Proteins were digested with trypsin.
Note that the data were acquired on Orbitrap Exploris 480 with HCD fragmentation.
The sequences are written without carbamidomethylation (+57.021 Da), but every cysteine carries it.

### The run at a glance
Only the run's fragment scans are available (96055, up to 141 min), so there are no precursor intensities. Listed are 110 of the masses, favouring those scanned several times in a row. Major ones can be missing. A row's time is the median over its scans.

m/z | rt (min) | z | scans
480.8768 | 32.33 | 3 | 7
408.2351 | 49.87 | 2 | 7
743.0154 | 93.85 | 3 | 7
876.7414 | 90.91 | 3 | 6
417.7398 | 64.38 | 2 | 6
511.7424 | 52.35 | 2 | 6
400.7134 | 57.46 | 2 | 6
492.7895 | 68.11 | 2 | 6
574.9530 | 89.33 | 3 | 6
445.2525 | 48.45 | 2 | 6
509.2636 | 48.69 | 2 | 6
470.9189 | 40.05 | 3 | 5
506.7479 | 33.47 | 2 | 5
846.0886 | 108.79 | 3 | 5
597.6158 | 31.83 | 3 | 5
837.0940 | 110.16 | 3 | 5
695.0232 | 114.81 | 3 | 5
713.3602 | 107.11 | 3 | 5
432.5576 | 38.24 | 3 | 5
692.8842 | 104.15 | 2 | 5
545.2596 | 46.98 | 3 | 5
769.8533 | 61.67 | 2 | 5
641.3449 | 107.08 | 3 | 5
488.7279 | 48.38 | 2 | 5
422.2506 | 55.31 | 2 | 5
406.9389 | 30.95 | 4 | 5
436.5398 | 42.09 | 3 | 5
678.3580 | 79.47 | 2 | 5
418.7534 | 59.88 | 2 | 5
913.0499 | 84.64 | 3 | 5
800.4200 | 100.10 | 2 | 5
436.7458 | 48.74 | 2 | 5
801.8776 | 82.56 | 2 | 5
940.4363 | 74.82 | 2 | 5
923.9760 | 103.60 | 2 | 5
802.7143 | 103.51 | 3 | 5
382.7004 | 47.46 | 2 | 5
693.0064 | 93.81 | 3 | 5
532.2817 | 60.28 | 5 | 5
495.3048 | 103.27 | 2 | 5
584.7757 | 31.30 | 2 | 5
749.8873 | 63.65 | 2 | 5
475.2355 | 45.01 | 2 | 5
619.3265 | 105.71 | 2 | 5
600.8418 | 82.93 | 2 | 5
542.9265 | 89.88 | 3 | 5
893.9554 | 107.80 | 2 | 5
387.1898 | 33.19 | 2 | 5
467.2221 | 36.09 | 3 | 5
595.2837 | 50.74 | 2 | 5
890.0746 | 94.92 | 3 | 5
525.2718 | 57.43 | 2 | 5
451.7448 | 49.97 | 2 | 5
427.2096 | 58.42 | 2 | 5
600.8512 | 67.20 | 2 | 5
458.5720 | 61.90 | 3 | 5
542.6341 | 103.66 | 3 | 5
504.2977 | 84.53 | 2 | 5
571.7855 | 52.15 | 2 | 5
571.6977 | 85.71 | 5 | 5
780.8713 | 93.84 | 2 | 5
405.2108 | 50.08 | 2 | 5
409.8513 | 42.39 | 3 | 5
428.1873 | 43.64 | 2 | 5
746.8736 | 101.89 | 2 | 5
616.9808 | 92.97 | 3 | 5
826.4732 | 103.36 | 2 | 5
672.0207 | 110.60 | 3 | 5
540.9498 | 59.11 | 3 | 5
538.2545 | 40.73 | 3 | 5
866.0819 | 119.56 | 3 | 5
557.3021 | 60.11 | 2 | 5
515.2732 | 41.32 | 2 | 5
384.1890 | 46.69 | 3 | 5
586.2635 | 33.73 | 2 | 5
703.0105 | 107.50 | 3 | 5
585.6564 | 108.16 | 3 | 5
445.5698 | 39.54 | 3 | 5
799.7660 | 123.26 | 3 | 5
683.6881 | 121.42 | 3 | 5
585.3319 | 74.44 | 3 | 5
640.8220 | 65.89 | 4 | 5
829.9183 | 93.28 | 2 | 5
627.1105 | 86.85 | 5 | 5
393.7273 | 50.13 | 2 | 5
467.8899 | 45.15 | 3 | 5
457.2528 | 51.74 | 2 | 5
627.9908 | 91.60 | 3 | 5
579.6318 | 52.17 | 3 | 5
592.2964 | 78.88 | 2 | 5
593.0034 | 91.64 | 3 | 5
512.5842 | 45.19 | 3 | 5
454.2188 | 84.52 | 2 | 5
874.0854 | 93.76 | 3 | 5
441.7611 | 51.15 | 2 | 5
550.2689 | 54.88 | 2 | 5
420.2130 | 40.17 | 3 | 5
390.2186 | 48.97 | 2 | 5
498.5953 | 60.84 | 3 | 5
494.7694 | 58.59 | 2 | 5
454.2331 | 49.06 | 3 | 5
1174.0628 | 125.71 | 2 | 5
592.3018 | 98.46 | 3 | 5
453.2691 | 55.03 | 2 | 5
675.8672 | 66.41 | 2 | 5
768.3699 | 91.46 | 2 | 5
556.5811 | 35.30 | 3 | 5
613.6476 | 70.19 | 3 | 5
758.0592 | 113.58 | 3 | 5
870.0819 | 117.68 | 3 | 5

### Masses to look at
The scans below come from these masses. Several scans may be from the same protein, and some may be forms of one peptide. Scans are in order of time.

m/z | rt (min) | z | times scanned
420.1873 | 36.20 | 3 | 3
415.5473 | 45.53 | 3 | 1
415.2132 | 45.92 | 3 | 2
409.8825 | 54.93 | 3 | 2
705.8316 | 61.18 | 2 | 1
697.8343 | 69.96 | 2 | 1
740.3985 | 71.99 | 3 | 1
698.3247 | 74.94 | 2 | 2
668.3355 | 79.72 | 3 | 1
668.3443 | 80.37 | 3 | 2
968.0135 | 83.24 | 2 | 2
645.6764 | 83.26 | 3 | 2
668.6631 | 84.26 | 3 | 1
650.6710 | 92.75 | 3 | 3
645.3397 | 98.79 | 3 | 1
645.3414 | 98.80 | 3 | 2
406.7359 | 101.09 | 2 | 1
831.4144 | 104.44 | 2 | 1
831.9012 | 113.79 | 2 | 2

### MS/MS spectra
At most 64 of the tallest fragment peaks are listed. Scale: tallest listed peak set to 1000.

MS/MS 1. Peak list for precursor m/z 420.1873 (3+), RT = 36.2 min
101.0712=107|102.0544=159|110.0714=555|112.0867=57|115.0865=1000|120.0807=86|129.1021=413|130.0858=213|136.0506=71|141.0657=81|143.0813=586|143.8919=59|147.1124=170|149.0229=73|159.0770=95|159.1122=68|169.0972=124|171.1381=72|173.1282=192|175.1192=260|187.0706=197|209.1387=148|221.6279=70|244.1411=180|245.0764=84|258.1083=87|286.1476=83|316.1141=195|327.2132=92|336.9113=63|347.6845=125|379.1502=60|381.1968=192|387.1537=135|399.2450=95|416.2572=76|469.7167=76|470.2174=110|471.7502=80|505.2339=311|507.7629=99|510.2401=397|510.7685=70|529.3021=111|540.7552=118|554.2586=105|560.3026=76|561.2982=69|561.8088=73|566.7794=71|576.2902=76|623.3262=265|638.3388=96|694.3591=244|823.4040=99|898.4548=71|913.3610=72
Match: not identified

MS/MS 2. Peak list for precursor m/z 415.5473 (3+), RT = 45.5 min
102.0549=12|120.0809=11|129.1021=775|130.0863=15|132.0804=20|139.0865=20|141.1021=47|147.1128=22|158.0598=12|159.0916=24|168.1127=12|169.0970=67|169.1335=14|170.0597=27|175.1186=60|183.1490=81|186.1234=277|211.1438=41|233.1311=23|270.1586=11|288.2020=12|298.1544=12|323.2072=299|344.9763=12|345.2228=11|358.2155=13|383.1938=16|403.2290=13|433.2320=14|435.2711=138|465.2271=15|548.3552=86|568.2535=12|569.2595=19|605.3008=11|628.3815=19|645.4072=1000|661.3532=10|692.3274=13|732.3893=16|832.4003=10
Match: WKPPNEM[Oxidation]VAR isolated at M+1 [80%]
Ion assignments: immonium E = 102.0549, immonium W = 159.0916, y1 = 175.1186, b2-NH3 = 298.1544, y3 = 345.2228, y8-CH4SO++ = 433.2320, y8++ = 465.2271, y7 = 832.4003

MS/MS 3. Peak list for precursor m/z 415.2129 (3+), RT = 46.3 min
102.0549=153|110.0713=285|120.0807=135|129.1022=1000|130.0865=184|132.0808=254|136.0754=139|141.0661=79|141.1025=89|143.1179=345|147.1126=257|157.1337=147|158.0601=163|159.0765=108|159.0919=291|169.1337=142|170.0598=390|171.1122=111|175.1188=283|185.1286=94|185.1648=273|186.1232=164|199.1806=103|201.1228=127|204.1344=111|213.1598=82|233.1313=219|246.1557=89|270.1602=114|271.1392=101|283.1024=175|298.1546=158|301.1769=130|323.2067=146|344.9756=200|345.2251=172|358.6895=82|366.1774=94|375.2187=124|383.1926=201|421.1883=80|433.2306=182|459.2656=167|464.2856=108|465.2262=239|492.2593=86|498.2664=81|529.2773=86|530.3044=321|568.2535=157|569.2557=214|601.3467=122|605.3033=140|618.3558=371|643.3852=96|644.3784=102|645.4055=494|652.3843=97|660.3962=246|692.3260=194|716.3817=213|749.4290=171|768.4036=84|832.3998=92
Match: WKPPNEM[Oxidation]VAR [90%]
Ion assignments: immonium E = 102.0549, immonium W = 159.0919, y1 = 175.1188, y2 = 246.1557, b2-NH3 = 298.1546, y3 = 345.2251, y8-CH4SO++ = 433.2306, y8++ = 465.2262, y4 = 492.2593, y9++ = 529.2773, y7-CH4SO = 768.4036, y7 = 832.3998

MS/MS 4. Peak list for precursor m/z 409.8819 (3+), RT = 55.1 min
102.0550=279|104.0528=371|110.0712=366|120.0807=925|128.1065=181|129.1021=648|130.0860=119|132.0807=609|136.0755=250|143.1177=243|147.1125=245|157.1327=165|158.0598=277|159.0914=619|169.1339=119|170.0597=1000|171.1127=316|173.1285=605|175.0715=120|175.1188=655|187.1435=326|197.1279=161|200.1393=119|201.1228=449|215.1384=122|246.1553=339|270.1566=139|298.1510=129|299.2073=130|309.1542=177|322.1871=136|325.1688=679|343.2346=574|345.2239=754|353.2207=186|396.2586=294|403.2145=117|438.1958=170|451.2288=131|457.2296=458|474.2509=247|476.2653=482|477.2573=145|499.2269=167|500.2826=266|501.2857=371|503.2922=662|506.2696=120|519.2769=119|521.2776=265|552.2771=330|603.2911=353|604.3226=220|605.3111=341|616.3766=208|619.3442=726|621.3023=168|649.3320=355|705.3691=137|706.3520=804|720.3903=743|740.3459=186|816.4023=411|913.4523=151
Against scan 3, the neutral mass is about 15.99 Da lighter. The peaks in common include scan 3's y1, y2 and y3. Moved by the same mass, divided by the ion's charge: scan 3's y4 to 476.2653, y7 to 816.4023, y8++ to 457.2296, y9++ to 521.2776.
Match: WKPPNEMVAR [99%]
Ion assignments: immonium E = 102.0550, immonium M = 104.0528, immonium W = 159.0914, y1 = 175.1188, y2 = 246.1553, b2-NH3 = 298.1510, int. PPN = 309.1542, y3 = 345.2239, int. PPNE = 438.1958, y8++ = 457.2296, y4 = 476.2653, y9++ = 521.2776, y5 = 605.3111, y7 = 816.4023, y8 = 913.4523
Another precursor seems to contribute: LGPTEFR, 2+, precursor 410.22. Ions: b2 = 171.1127, y2 = 322.1871, y3 = 451.2288, y4 = 552.2771, y5 = 649.3320, y6 = 706.3520

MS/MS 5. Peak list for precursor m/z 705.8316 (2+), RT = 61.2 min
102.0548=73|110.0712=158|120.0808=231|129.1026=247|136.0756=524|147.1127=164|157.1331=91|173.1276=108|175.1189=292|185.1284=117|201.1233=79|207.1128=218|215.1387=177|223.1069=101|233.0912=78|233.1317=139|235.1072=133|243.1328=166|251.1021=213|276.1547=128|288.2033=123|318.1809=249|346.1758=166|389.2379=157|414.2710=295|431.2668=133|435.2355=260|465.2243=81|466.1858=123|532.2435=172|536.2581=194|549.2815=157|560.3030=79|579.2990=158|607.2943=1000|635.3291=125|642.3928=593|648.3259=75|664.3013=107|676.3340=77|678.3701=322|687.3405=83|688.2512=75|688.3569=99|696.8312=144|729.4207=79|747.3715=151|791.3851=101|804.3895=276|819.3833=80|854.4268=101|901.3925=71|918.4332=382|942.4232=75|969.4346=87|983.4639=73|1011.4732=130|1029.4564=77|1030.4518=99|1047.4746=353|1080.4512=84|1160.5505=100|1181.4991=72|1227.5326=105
Match: YSIENGGM[Oxidation]EPGLK [99%]
Ion assignments: immonium E = 102.0548, y1-H2O = 129.1026, immonium Y = 136.0756, y1 = 147.1127, a2 = 223.1069, b2-H2O = 233.0912, b2 = 251.1021, b3-H2O = 346.1758, y4 = 414.2710, prec-H2O++ = 696.8312, y7 = 747.3715, y8 = 804.3895, y9 = 918.4332, y10-H2O = 1029.4564, y10-NH3 = 1030.4518, y10 = 1047.4746, y11 = 1160.5505

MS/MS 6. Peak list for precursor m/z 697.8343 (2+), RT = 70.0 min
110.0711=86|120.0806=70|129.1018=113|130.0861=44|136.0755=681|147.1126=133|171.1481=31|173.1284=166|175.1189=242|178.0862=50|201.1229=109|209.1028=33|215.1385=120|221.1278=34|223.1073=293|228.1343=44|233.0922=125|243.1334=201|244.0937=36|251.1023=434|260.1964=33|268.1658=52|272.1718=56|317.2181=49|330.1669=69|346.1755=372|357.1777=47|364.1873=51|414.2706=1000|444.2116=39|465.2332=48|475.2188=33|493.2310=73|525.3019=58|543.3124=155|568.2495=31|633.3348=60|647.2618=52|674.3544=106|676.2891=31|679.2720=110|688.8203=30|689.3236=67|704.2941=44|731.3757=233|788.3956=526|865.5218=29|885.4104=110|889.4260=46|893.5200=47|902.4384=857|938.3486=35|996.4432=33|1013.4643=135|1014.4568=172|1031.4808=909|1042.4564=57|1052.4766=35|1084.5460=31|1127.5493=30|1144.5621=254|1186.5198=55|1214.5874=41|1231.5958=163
Relative to scan 5, the neutral mass is about 15.99 Da lighter. The peaks in common include scan 5's b2, y1 and y4. Moved by the same mass: that scan's y7 to 731.3757, y8 to 788.3956, y9 to 902.4384, y10 to 1031.4808, y11 to 1144.5621.
Match: YSIENGGMEPGLK [99%]
Ion assignments: y1-H2O = 129.1018, y1-NH3 = 130.0861, immonium Y = 136.0755, y1 = 147.1126, int. SI-CO = 173.1284, int. SI = 201.1229, int. IE-CO = 215.1385, a2 = 223.1073, b2-H2O = 233.0922, int. IE = 243.1334, int. EN = 244.0937, b2 = 251.1023, y2 = 260.1964, int. PGL = 268.1658, y3 = 317.2181, int. SIE = 330.1669, b3-H2O = 346.1755, int. IEN = 357.1777, b3 = 364.1873, y4 = 414.2706, int. SIEN = 444.2116, a4 = 465.2332, b4-H2O = 475.2188, b4 = 493.2310, y5-H2O = 525.3019, y5 = 543.3124, b6-NH3 = 647.2618, y6 = 674.3544, prec-NH3++ = 689.3236, b7-NH3 = 704.2941, y7 = 731.3757, y8 = 788.3956, y9-NH3 = 885.4104, y9 = 902.4384, y10-H2O = 1013.4643, y10-NH3 = 1014.4568, y10 = 1031.4808, y11 = 1144.5621, y12 = 1231.5958

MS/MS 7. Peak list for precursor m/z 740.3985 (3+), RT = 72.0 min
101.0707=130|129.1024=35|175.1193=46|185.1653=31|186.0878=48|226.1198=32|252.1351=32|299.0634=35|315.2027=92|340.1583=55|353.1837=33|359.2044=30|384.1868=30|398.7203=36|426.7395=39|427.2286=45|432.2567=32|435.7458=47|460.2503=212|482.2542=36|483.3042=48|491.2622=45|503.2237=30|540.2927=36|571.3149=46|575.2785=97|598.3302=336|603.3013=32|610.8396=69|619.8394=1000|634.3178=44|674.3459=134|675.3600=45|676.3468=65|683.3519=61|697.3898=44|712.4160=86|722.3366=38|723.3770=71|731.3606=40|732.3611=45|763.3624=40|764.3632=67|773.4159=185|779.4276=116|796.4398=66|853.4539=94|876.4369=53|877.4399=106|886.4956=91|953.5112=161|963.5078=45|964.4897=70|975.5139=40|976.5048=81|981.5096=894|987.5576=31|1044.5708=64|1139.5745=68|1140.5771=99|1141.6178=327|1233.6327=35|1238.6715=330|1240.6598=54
Match: QRVVDPTGQPPGTIVVDTPSR [99%]
Ion assignments: a1 = 101.0707, y1 = 175.1193, int. GQ = 186.0878, int. QP = 226.1198, int. PPG = 252.1351, int. PPGT = 353.1837, y3 = 359.2044, int. PTGQ = 384.1868, b7++ = 398.7203, b8++ = 427.2286, y4 = 460.2503, b9-H2O++ = 482.2542, b4 = 483.3042, b9++ = 491.2622, y11++ = 571.3149, y5 = 575.2785, b5 = 598.3302, y12-H2O++ = 610.8396, y12++ = 619.8394, y6 = 674.3459, y13-NH3++ = 675.3600, y7 = 773.4159, b7 = 796.4398, b8 = 853.4539, y8 = 886.4956, a9 = 953.5112, b9-H2O = 963.5078, b9-NH3 = 964.4897, b9 = 981.5096, y9 = 987.5576, y10 = 1044.5708, y11 = 1141.6178, y12 = 1238.6715
Another precursor seems to contribute: NPQYVLESDGSLR, 2+, precursor 739.37. Ions: y4 = 432.2567, b4 = 503.2237, y6 = 634.3178, y7 = 763.3624, y8 = 876.4369, y9 = 975.5139

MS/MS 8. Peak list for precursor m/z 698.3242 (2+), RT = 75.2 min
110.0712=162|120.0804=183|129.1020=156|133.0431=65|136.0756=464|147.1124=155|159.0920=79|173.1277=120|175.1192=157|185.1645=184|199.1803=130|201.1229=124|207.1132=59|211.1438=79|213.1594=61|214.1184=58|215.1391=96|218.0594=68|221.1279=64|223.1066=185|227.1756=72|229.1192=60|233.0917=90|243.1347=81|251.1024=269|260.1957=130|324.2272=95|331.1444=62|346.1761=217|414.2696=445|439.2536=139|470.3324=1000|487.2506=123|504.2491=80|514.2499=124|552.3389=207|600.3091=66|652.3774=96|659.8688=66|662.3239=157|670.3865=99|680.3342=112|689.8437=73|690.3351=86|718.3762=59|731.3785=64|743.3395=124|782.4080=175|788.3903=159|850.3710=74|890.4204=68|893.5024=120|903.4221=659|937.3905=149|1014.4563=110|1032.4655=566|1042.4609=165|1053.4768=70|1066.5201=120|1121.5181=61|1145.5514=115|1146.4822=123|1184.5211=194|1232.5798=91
Relative to scan 6, the neutral mass is about 0.98 Da heavier. The peaks in common include scan 6's b2, y1, y2, y4, y7 and y8. Shifted by that mass: that scan's y9 to 903.4221, y10 to 1032.4655, y11 to 1145.5514, y12 to 1232.5798.
Match: YSIEN[Deamidated]GGMEPGLK [99%]
Ion assignments: y1-H2O = 129.1020, immonium Y = 136.0756, y1 = 147.1124, a2 = 223.1066, b2-H2O = 233.0917, b2 = 251.1024, y2 = 260.1957, b3-H2O = 346.1761, y4 = 414.2696, y7 = 731.3785, y8 = 788.3903, y9 = 903.4221, y10-H2O = 1014.4563, y10 = 1032.4655, y11 = 1145.5514, y12 = 1232.5798

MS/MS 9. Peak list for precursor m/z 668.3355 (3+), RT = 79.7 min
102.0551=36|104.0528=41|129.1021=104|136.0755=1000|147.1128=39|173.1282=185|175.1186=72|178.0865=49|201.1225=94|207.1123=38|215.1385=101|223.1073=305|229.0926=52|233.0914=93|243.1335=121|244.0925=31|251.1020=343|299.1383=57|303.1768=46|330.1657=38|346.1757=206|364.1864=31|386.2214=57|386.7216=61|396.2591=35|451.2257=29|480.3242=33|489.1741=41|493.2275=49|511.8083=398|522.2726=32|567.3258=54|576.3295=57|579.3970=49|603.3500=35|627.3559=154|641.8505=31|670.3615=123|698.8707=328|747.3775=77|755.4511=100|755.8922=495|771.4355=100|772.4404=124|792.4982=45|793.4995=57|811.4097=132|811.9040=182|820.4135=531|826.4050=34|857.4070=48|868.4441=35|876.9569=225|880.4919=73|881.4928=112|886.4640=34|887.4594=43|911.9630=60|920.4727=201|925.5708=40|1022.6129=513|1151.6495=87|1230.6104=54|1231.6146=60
Relative to scan 6, this peptide measures about 608.33 Da heavier. Shared peaks include scan 6's b2, b3 and b4. Shifted by that mass: scan 6's y1 to 755.4511 (y7 here), y4 to 1022.6129 (y10 here), y5 to 1151.6495 (y11 here).
Match: YSIENGGMEPGLKNPLGAR [99%]
Ion assignments: immonium E = 102.0551, immonium M = 104.0528, immonium Y = 136.0755, int. SI-CO = 173.1282, y1 = 175.1186, int. SI = 201.1225, int. IE-CO = 215.1385, a2 = 223.1073, int. NGG = 229.0926, b2-H2O = 233.0914, int. IE = 243.1335, int. EN = 244.0925, b2 = 251.1020, y3 = 303.1768, int. SIE = 330.1657, b3-H2O = 346.1757, b3 = 364.1864, int. PGLK = 396.2591, b4 = 493.2275, y10++ = 511.8083, y11-H2O++ = 567.3258, y11++ = 576.3295, y6 = 627.3559, y12++ = 641.8505, y13++ = 670.3615, y14++ = 698.8707, y15-NH3++ = 747.3775, y7 = 755.4511, y15++ = 755.8922, y16-H2O++ = 811.4097, y16-NH3++ = 811.9040, y16++ = 820.4135, y17-NH3++ = 868.4441, y17++ = 876.9569, y18-NH3++ = 911.9630, y18++ = 920.4727, y10 = 1022.6129, y11 = 1151.6495
Another precursor seems to contribute: RIPIVADDYADPAAGTGAVK, 3+, precursor 667.35. Ions: y1 = 147.1128, b5 = 579.3970, y9 = 771.4355, b8 = 880.4919, y10 = 886.4640

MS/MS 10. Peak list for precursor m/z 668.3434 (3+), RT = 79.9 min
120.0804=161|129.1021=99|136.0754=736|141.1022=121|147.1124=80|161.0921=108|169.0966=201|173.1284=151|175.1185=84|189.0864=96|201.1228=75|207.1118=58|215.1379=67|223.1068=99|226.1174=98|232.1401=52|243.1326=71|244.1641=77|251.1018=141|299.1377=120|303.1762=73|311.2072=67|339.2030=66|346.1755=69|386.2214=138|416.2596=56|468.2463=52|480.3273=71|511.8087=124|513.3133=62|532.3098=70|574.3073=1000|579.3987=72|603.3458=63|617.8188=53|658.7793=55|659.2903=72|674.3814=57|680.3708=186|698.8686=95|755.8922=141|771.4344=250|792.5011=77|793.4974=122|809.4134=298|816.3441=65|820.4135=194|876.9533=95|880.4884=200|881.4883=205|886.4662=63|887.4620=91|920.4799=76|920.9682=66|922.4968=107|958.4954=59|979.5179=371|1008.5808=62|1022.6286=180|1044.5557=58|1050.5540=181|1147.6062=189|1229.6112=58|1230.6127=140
The same precursor as scan 9 and at about the same time. Recurring here: that scan's y1, y3, y10++, y14++, y15++, y16++, y17++ and y18++.
Match: YSIENGGMEPGLKNPLGAR [90%]
Ion assignments: immonium Y = 136.0754, y1 = 175.1185, a2 = 223.1068, b2 = 251.1018, y3 = 303.1762, int. PLGA = 339.2030, b3-H2O = 346.1755, y4 = 416.2596, y10++ = 511.8087, y5 = 513.3133, y14++ = 698.8686, y15++ = 755.8922, y16++ = 820.4135, y17++ = 876.9533, y18++ = 920.4799
Another precursor seems to contribute: RIPIVADDYADPAAGTGAVK, 3+, precursor 667.35. Ions: y1 = 147.1124, b4 = 480.3273, y6 = 532.3098, b5 = 579.3987, y7 = 603.3458, y8 = 674.3814, y9 = 771.4344, b8 = 880.4884, y10 = 886.4662, b11 = 1229.6112

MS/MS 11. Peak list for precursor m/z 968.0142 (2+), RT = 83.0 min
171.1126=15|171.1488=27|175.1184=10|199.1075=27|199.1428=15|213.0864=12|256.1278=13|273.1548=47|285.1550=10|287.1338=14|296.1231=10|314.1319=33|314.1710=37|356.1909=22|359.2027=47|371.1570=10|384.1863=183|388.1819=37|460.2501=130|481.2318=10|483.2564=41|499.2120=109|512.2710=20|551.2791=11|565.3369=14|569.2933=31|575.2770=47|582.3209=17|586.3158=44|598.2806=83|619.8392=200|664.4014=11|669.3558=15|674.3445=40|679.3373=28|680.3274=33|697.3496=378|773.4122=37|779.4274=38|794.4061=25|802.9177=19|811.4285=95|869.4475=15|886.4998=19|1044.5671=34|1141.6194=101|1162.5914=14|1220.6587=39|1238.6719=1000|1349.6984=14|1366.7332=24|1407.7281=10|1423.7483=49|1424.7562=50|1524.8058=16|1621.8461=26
Compared with scan 7, the neutral mass is about 284.16 Da lighter. The peaks in common include scan 7's y5, y6, y7, y8, y10, y11, y12 and y12++. Moved by the same mass: scan 7's b4 to 199.1428 (b2 here), b5 to 314.1710 (b3 here), b7 to 512.2710 (b5 here), b8 to 569.2933 (b6 here), b9 to 697.3496 (b7 here).
Match: VVDPTGQPPGTIVVDTPSR [99%]
Ion assignments: int. PT-CO = 171.1126, a2 = 171.1488, y1 = 175.1184, int. PT = 199.1075, b2 = 199.1428, int. DP = 213.0864, int. PTG = 256.1278, int. TGQ = 287.1338, int. DPT-H2O = 296.1231, int. DPT = 314.1319, b3 = 314.1710, y3 = 359.2027, int. DPTG = 371.1570, int. PTGQ = 384.1863, y4 = 460.2501, b5 = 512.2710, b6-H2O = 551.2791, int. PPGTIV = 565.3369, b6 = 569.2933, y5 = 575.2770, y12++ = 619.8392, a7 = 669.3558, y6 = 674.3445, b7-H2O = 679.3373, b7-NH3 = 680.3274, b7 = 697.3496, y7 = 773.4122, b8 = 794.4061, y16-NH3++ = 802.9177, y16++ = 811.4285, y8 = 886.4998, y10 = 1044.5671, y11 = 1141.6194, y12-H2O = 1220.6587, y12 = 1238.6719, y13-NH3 = 1349.6984, y13 = 1366.7332, y14 = 1423.7483, y14 M+1 = 1424.7562, y15 = 1524.8058, y16 = 1621.8461

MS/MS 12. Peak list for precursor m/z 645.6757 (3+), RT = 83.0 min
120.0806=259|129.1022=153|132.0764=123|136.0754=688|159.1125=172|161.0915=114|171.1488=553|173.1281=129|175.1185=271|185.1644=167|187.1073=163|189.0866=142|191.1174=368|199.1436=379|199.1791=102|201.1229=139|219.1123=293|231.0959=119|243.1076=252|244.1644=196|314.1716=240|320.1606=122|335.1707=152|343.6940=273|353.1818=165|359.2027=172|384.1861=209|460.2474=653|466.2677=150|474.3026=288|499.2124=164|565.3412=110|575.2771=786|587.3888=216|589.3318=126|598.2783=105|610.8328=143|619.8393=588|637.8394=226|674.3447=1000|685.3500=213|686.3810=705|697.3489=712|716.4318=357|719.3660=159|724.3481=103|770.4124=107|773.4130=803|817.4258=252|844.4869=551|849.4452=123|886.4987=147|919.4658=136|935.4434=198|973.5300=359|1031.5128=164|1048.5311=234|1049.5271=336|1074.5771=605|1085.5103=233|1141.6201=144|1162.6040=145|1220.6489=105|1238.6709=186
The same neutral mass as scan 11, at another charge and at about the same time. Recurring here: that scan's y4, y5, y6, y7, y8, y11, y12 and y12++.
Match: VVDPTGQPPGTIVVDTPSR [99%]
Ion assignments: a2 = 171.1488, y1 = 175.1185, b2 = 199.1436, b3 = 314.1716, int. PPGT = 353.1818, y3 = 359.2027, int. PTGQ = 384.1861, y4 = 460.2474, int. PPGTI = 466.2677, y5 = 575.2771, y12-H2O++ = 610.8328, y12++ = 619.8393, y6 = 674.3447, b7 = 697.3489, y7 = 773.4130, y8 = 886.4987, b11-H2O = 1031.5128, b11 = 1049.5271, y11 = 1141.6201, b12 = 1162.6040, y12-H2O = 1220.6489, y12 = 1238.6709
Another precursor seems to contribute: KDGVAVDIDGDYPETLAR, 3+, precursor 645.32. Ions: y5 = 589.3318, b7 = 685.3500, y6 = 686.3810, y7 = 849.4452, b11 = 1085.5103

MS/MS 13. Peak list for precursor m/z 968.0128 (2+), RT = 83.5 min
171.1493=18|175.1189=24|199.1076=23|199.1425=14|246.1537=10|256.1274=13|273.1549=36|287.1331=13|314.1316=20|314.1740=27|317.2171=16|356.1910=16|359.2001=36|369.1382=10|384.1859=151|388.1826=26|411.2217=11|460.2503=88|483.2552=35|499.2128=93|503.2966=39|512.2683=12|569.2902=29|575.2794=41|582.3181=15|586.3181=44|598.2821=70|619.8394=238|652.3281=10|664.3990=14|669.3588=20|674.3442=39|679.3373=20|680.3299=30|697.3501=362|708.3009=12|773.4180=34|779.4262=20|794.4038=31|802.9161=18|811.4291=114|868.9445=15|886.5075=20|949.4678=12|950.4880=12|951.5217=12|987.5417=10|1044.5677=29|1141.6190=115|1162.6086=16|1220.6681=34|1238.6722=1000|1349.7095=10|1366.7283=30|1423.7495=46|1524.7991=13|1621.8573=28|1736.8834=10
Same precursor as scan 11 and at about the same time. Recurring here: that scan's y11, y12, y12++, y13, y14, y15, y16 and y16++.
Match: VVDPTGQPPGTIVVDTPSR [99%]
Ion assignments: a2 = 171.1493, y1 = 175.1189, int. PT = 199.1076, b2 = 199.1425, int. PTG = 256.1274, int. TGQ = 287.1331, int. DPT = 314.1316, b3 = 314.1740, y3 = 359.2001, int. PTGQ = 384.1859, b4 = 411.2217, y4 = 460.2503, b5 = 512.2683, b6 = 569.2902, y5 = 575.2794, y12++ = 619.8394, a7 = 669.3588, y6 = 674.3442, b7-H2O = 679.3373, b7-NH3 = 680.3299, b7 = 697.3501, y7 = 773.4180, b8 = 794.4038, y16-NH3++ = 802.9161, y16++ = 811.4291, y17++ = 868.9445, y8 = 886.5075, y9 = 987.5417, y10 = 1044.5677, y11 = 1141.6190, b12 = 1162.6086, y12-H2O = 1220.6681, y12 = 1238.6722, y13-NH3 = 1349.7095, y13 = 1366.7283, y14 = 1423.7495, y15 = 1524.7991, y16 = 1621.8573, y17 = 1736.8834

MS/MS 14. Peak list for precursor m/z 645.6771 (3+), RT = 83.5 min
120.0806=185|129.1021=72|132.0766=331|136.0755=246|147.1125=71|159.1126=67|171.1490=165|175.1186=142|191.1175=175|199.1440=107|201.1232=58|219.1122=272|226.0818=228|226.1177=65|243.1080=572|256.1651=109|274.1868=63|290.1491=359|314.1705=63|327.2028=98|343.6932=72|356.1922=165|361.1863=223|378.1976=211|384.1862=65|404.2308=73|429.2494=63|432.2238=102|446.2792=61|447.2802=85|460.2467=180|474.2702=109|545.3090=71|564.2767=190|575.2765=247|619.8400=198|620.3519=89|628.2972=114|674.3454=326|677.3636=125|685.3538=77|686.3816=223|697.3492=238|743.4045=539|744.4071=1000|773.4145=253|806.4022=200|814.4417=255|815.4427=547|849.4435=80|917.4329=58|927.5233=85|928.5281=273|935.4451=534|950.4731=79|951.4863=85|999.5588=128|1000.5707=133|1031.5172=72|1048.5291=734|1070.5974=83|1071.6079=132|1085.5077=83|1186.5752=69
The same neutral mass as scan 13, in a different charge state and at about the same time. Shared peaks include scan 13's b3, b7, y1, y4, y5, y6, y7 and y12++.
Match: VVDPTGQPPGTIVVDTPSR [90%]
Ion assignments: a2 = 171.1490, y1 = 175.1186, b2 = 199.1440, b3 = 314.1705, y4 = 460.2467, y5 = 575.2765, y12++ = 619.8400, y6 = 674.3454, b7 = 697.3492, y7 = 773.4145, b11-H2O = 1031.5172
Another precursor seems to contribute: AFAALAPSGVEVR, 2+, precursor 644.36. Ions: b2 = 219.1122, y2 = 274.1868, b3 = 290.1491, b4 = 361.1863, b5 = 474.2702, b6 = 545.3090, y7 = 743.4045, y8 = 814.4417, y9 = 927.5233

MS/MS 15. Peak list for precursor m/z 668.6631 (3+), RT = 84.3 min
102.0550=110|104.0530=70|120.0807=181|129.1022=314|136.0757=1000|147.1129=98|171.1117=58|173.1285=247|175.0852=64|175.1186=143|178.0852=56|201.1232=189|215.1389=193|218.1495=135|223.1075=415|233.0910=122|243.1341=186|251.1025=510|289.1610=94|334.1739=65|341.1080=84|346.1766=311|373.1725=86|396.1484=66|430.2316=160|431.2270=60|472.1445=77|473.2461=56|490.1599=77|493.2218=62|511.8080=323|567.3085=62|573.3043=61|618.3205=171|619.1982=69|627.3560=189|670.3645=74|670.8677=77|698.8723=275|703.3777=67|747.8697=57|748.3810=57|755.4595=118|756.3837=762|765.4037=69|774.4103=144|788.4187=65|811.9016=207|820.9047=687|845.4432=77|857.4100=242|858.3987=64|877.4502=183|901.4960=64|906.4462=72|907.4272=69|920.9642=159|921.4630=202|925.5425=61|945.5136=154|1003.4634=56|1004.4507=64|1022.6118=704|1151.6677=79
Against scan 10, the neutral mass is about 0.96 Da heavier. The peaks in common include scan 10's b2, y1, y10++ and y14++. Moved by the same mass, divided by the ion's charge: that scan's y15++ to 756.3837, y16++ to 820.9047, y17++ to 877.4502, y18++ to 920.9642.
Match: YSIEN[Deamidated]GGMEPGLKNPLGAR [99%]
Ion assignments: immonium E = 102.0550, immonium M = 104.0530, immonium Y = 136.0757, int. GL = 171.1117, int. SI-CO = 173.1285, y1 = 175.1186, int. SI = 201.1232, int. IE-CO = 215.1389, a2 = 223.1075, b2-H2O = 233.0910, int. IE = 243.1341, b2 = 251.1025, b3-H2O = 346.1766, y10++ = 511.8080, y6 = 627.3560, y13++ = 670.3645, y13++ M+1 = 670.8677, y14++ = 698.8723, y15-NH3++ = 747.8697, y7 = 755.4595, y15++ = 756.3837, y16-H2O++ = 811.9016, y16++ = 820.9047, y17++ = 877.4502, y18++ = 920.9642, y18++ M+1 = 921.4630, y10 = 1022.6118

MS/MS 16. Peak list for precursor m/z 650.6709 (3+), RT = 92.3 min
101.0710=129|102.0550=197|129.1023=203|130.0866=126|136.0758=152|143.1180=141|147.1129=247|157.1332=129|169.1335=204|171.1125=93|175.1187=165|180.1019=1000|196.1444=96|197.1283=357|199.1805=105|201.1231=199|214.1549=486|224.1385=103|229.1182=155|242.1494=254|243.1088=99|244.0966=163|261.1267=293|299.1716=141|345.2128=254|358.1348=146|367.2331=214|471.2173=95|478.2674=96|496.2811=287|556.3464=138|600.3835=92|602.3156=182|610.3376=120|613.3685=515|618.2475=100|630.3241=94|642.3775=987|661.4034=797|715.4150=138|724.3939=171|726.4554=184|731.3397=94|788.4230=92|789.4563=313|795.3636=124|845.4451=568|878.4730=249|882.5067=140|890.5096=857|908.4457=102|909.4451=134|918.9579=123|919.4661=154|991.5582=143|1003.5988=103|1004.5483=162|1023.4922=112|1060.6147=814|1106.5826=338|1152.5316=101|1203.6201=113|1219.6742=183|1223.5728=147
Match: LM[Oxidation]NQDIIDLYDRVPTK [99%]
Ion assignments: immonium Q = 101.0710, y1-H2O = 129.1023, y1-NH3 = 130.0866, immonium Y = 136.0758, y1 = 147.1129, b2-CH4SO = 197.1283, b2 = 261.1267, y3 = 345.2128, int. NQD = 358.1348, int. NQDI = 471.2173, y8++ = 496.2811, y5 = 600.3835, y10++ = 610.3376, y6 = 715.4150, y12++ = 724.3939, b6 = 731.3397, y13++ = 788.4230, y14++ = 845.4451, y7 = 878.4730, y15++ = 918.9579, y15++ M+1 = 919.4661, y8 = 991.5582, y9 = 1106.5826, y10 = 1219.6742
Another precursor seems to contribute: QLGITQPLLYR, 2+, precursor 651.38. Ions: y1 = 175.1187, b2 = 242.1494, b3 = 299.1716, y5 = 661.4034, y7 = 890.5096, y8 = 1003.5988, y9 = 1060.6147

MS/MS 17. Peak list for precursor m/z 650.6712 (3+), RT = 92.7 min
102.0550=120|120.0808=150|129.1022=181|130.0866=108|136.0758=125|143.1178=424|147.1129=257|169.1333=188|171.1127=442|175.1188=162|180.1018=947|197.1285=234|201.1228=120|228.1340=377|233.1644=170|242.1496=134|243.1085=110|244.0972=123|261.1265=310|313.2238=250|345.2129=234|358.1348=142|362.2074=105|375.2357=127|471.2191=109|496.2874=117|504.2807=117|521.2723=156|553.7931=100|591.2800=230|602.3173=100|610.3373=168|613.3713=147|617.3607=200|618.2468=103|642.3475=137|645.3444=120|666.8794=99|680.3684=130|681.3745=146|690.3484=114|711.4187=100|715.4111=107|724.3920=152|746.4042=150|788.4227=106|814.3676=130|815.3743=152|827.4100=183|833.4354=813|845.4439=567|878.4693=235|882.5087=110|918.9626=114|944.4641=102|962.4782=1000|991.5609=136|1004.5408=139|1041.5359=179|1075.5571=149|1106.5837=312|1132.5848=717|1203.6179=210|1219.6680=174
Same precursor as scan 16 and at about the same time. Shared peaks include that scan's y8++, y9, y10, y10++, y12++, y13++, y14++ and y15++.
Match: LM[Oxidation]NQDIIDLYDRVPTK [99%]
Ion assignments: y1-H2O = 129.1022, y1-NH3 = 130.0866, immonium Y = 136.0758, y1 = 147.1129, b2-CH4SO = 197.1285, b2 = 261.1265, y3 = 345.2129, int. NQD = 358.1348, int. NQDI = 471.2191, y8++ = 496.2874, y9++ = 553.7931, y10++ = 610.3373, y11++ = 666.8794, y6 = 715.4111, y12++ = 724.3920, y13++ = 788.4227, y14++ = 845.4439, y7 = 878.4693, y15++ = 918.9626, y8 = 991.5609, y9 = 1106.5837, y10 = 1219.6680

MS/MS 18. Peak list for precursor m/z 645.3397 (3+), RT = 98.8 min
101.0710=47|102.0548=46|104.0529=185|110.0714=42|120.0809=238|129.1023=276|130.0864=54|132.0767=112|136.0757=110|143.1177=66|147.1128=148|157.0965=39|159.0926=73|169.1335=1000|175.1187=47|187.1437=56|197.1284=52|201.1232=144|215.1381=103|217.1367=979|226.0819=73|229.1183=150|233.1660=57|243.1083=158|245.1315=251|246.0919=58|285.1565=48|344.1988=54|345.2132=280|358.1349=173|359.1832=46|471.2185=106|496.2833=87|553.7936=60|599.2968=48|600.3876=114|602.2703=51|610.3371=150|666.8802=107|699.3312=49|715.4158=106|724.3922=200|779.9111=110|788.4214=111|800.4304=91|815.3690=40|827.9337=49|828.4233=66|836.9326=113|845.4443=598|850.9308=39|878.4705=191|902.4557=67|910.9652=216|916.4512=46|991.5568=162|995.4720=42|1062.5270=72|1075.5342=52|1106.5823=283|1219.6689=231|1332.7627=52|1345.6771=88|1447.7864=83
Against scan 16, the neutral mass is about 15.99 Da lighter. The peaks in common include that scan's y8, y8++, y9, y10, y10++, y12++, y13++ and y14++. Moved by the same mass, divided by the ion's charge: that scan's b2 to 245.1315, y15++ to 910.9652.
Match: LMNQDIIDLYDRVPTK [99%]
Ion assignments: immonium Q = 101.0710, immonium M = 104.0529, y1-H2O = 129.1023, y1-NH3 = 130.0864, immonium Y = 136.0757, y1 = 147.1128, int. VP-CO = 169.1335, int. VP = 197.1284, int. DI-CO = 201.1232, a2 = 217.1367, int. DI = 229.1183, int. NQ = 243.1083, b2 = 245.1315, int. MN = 246.0919, y3 = 345.2132, int. NQD = 358.1349, int. NQDI = 471.2185, y8++ = 496.2833, y9++ = 553.7936, y5 = 600.3876, y10++ = 610.3371, y11++ = 666.8802, y6 = 715.4158, y12++ = 724.3922, y13-NH3++ = 779.9111, y13++ = 788.4214, a7 = 800.4304, b7 = 828.4233, y14-NH3++ = 836.9326, y14++ = 845.4443, y7 = 878.4705, y15-NH3++ = 902.4557, y15++ = 910.9652, y8 = 991.5568, y9 = 1106.5823, y10 = 1219.6689, y11 = 1332.7627, y12 = 1447.7864

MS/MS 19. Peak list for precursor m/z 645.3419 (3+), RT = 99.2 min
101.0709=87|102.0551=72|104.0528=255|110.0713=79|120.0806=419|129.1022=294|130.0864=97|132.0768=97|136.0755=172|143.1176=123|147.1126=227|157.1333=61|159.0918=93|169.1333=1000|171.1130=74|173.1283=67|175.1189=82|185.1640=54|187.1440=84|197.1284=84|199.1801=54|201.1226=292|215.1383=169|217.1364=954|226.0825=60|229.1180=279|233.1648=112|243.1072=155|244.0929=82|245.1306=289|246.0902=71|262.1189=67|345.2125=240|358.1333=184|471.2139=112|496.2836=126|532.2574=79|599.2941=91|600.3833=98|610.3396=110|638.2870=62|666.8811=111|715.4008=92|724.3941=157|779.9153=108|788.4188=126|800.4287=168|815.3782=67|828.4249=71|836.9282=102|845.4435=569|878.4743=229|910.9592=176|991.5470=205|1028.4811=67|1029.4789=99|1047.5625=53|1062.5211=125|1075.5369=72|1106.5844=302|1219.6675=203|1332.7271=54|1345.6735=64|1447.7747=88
The same precursor as scan 18 and at about the same time. The peaks in common include that scan's y10, y10++, y11++, y12, y12++, y13++, y14++ and y15++.
Match: LMNQDIIDLYDRVPTK [99%]
Ion assignments: immonium Q = 101.0709, immonium M = 104.0528, y1-H2O = 129.1022, y1-NH3 = 130.0864, immonium Y = 136.0755, y1 = 147.1126, int. VP-CO = 169.1333, int. VP = 197.1284, int. DI-CO = 201.1226, a2 = 217.1364, int. DI = 229.1180, int. NQ = 243.1072, int. QD = 244.0929, b2 = 245.1306, int. MN = 246.0902, y3 = 345.2125, int. NQD = 358.1333, y8++ = 496.2836, y5 = 600.3833, y10++ = 610.3396, y11++ = 666.8811, y6 = 715.4008, y12++ = 724.3941, y13-NH3++ = 779.9153, y13++ = 788.4188, a7 = 800.4287, b7 = 828.4249, y14-NH3++ = 836.9282, y14++ = 845.4435, y7 = 878.4743, y15++ = 910.9592, y8 = 991.5470, y9 = 1106.5844, y10 = 1219.6675, y11 = 1332.7271, y12 = 1447.7747

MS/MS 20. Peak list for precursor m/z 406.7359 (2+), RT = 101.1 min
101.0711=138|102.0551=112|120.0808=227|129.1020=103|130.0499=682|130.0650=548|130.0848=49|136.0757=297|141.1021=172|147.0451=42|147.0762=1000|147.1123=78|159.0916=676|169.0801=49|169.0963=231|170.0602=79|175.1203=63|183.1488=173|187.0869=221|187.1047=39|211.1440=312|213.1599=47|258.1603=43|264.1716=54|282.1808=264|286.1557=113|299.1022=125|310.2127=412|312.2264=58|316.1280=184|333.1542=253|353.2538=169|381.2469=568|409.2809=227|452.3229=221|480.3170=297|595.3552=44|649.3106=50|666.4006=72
Match: APIVVWQ [98%]
Ion assignments: immonium Q = 101.0711, y1-NH3 = 130.0499, a2 = 141.1021, y1 = 147.0762, immonium W = 159.0916, b2 = 169.0963, int. PI-CO = 183.1488, int. PI = 211.1440, int. IV = 213.1599, int. VW-CO = 258.1603, b3-H2O = 264.1716, b3 = 282.1808, int. VW = 286.1557, int. PIV = 310.2127, int. IVV = 312.2264, y2-NH3 = 316.1280, y2 = 333.1542, a4 = 353.2538, b4 = 381.2469, int. PIVV = 409.2809, a5 = 452.3229, b5 = 480.3170, int. PIVVW = 595.3552, b6 = 666.4006

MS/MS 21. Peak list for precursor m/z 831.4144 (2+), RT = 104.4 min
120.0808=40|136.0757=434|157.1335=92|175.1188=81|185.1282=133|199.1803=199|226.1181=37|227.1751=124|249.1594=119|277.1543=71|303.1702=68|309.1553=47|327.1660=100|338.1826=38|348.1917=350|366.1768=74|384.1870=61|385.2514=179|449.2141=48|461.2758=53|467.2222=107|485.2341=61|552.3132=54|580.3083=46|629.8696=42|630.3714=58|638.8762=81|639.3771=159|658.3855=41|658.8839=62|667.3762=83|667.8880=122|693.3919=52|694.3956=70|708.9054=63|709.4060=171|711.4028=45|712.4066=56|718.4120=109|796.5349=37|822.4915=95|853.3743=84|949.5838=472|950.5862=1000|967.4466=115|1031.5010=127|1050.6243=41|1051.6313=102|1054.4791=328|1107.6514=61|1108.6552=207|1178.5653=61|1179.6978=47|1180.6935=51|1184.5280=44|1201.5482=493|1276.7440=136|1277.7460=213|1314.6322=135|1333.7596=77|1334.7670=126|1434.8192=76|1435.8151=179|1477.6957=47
Match: ALYIFSNGEDTLYR [99%]
Ion assignments: immonium F = 120.0808, immonium Y = 136.0757, a2 = 157.1335, y1 = 175.1188, b2 = 185.1282, y2 = 338.1826, b3 = 348.1917, b4 = 461.2758, y4 = 552.3132, y8 = 967.4466, y9 = 1054.4791, y10-NH3 = 1184.5280, y10 = 1201.5482, y11 = 1314.6322, y12 = 1477.6957
Another precursor seems to contribute: LITGPAGTPGPVTLPIR, 2+, precursor 830.49. Ions: b2 = 227.1751, b8 = 711.4028, y9 = 949.5838, y10 = 1050.6243, y11 = 1107.6514

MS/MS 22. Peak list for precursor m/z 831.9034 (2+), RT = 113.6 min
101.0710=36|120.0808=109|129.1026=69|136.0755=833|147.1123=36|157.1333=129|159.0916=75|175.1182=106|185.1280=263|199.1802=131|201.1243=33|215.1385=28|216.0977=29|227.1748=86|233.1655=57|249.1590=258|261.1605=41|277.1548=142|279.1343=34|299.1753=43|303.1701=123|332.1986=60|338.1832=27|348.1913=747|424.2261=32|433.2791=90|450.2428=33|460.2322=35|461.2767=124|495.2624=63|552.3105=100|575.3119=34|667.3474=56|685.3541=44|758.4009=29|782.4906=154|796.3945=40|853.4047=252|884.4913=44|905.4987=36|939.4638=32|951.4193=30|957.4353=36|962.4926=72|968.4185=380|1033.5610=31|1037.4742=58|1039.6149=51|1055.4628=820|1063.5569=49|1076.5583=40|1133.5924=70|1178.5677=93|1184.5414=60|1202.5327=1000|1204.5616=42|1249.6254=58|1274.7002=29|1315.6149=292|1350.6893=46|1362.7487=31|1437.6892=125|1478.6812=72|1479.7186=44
Compared with scan 21, the neutral mass is about 0.98 Da heavier. The peaks in common include that scan's b2, b3, b4, y1, y2 and y4. Shifted by that mass: scan 21's y8 to 968.4185, y9 to 1055.4628, y10 to 1202.5327, y11 to 1315.6149, y12 to 1478.6812.
Match: ALYIFSN[Deamidated]GEDTLYR [99%]
Ion assignments: immonium F = 120.0808, immonium Y = 136.0755, a2 = 157.1333, y1 = 175.1182, b2 = 185.1280, int. TL = 215.1385, int. IF-CO = 233.1655, int. LY-CO = 249.1590, int. IF = 261.1605, int. LY = 277.1548, y2 = 338.1832, b3 = 348.1913, int. YIF = 424.2261, a4 = 433.2791, b4 = 461.2767, y4 = 552.3105, y5 = 667.3474, y6 = 796.3945, y7 = 853.4047, y8 = 968.4185, y9 = 1055.4628, y10 = 1202.5327, y11 = 1315.6149, y12 = 1478.6812

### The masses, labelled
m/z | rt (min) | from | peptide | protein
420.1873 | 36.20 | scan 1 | unassigned | -
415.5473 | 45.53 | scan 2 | WKPPNEM[Oxidation]VAR isolated at M+1 (uncertain) | L,D-TPase catalytic domain-containing protein (Q1MJR7), if the peptide is right
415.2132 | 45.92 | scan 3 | WKPPNEM[Oxidation]VAR | L,D-TPase catalytic domain-containing protein (Q1MJR7)
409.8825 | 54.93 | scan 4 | WKPPNEMVAR | L,D-TPase catalytic domain-containing protein (Q1MJR7)
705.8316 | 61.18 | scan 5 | YSIENGGM[Oxidation]EPGLK | L,D-TPase catalytic domain-containing protein (Q1MJR7)
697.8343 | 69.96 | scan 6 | YSIENGGMEPGLK | L,D-TPase catalytic domain-containing protein (Q1MJR7)
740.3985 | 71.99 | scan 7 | QRVVDPTGQPPGTIVVDTPSR | L,D-TPase catalytic domain-containing protein (Q1MJR7)
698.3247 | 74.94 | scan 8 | YSIEN[Deamidated]GGMEPGLK | L,D-TPase catalytic domain-containing protein (Q1MJR7)
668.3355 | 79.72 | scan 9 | YSIENGGMEPGLKNPLGAR | L,D-TPase catalytic domain-containing protein (Q1MJR7)
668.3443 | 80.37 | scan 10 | YSIENGGMEPGLKNPLGAR | L,D-TPase catalytic domain-containing protein (Q1MJR7)
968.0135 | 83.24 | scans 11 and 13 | VVDPTGQPPGTIVVDTPSR | L,D-TPase catalytic domain-containing protein (Q1MJR7)
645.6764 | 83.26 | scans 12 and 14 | VVDPTGQPPGTIVVDTPSR | L,D-TPase catalytic domain-containing protein (Q1MJR7)
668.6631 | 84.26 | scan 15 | YSIEN[Deamidated]GGMEPGLKNPLGAR | L,D-TPase catalytic domain-containing protein (Q1MJR7)
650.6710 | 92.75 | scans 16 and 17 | LM[Oxidation]NQDIIDLYDRVPTK | L,D-TPase catalytic domain-containing protein (Q1MJR7)
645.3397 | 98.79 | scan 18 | LMNQDIIDLYDRVPTK | L,D-TPase catalytic domain-containing protein (Q1MJR7)
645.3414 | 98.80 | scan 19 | LMNQDIIDLYDRVPTK | L,D-TPase catalytic domain-containing protein (Q1MJR7)
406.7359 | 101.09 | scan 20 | APIVVWQ | L,D-TPase catalytic domain-containing protein (Q1MJR7)
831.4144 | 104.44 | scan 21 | ALYIFSNGEDTLYR | L,D-TPase catalytic domain-containing protein (Q1MJR7)
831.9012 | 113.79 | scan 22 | ALYIFSN[Deamidated]GEDTLYR | L,D-TPase catalytic domain-containing protein (Q1MJR7)

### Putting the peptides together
- Scans 3, 4, 5, 6, 7, 8, 9, 10, 11, 12, 13, 14, 15, 16, 17, 18, 19, 20, 21 and 22: 8 peptides of L,D-TPase catalytic domain-containing protein (RL1297, Q1MJR7, Rhizobium johnstonii). These scans cover residues 93-113, 153-162, 169-201 and 222-244 of its 244 residues. Scan 2 may belong here too.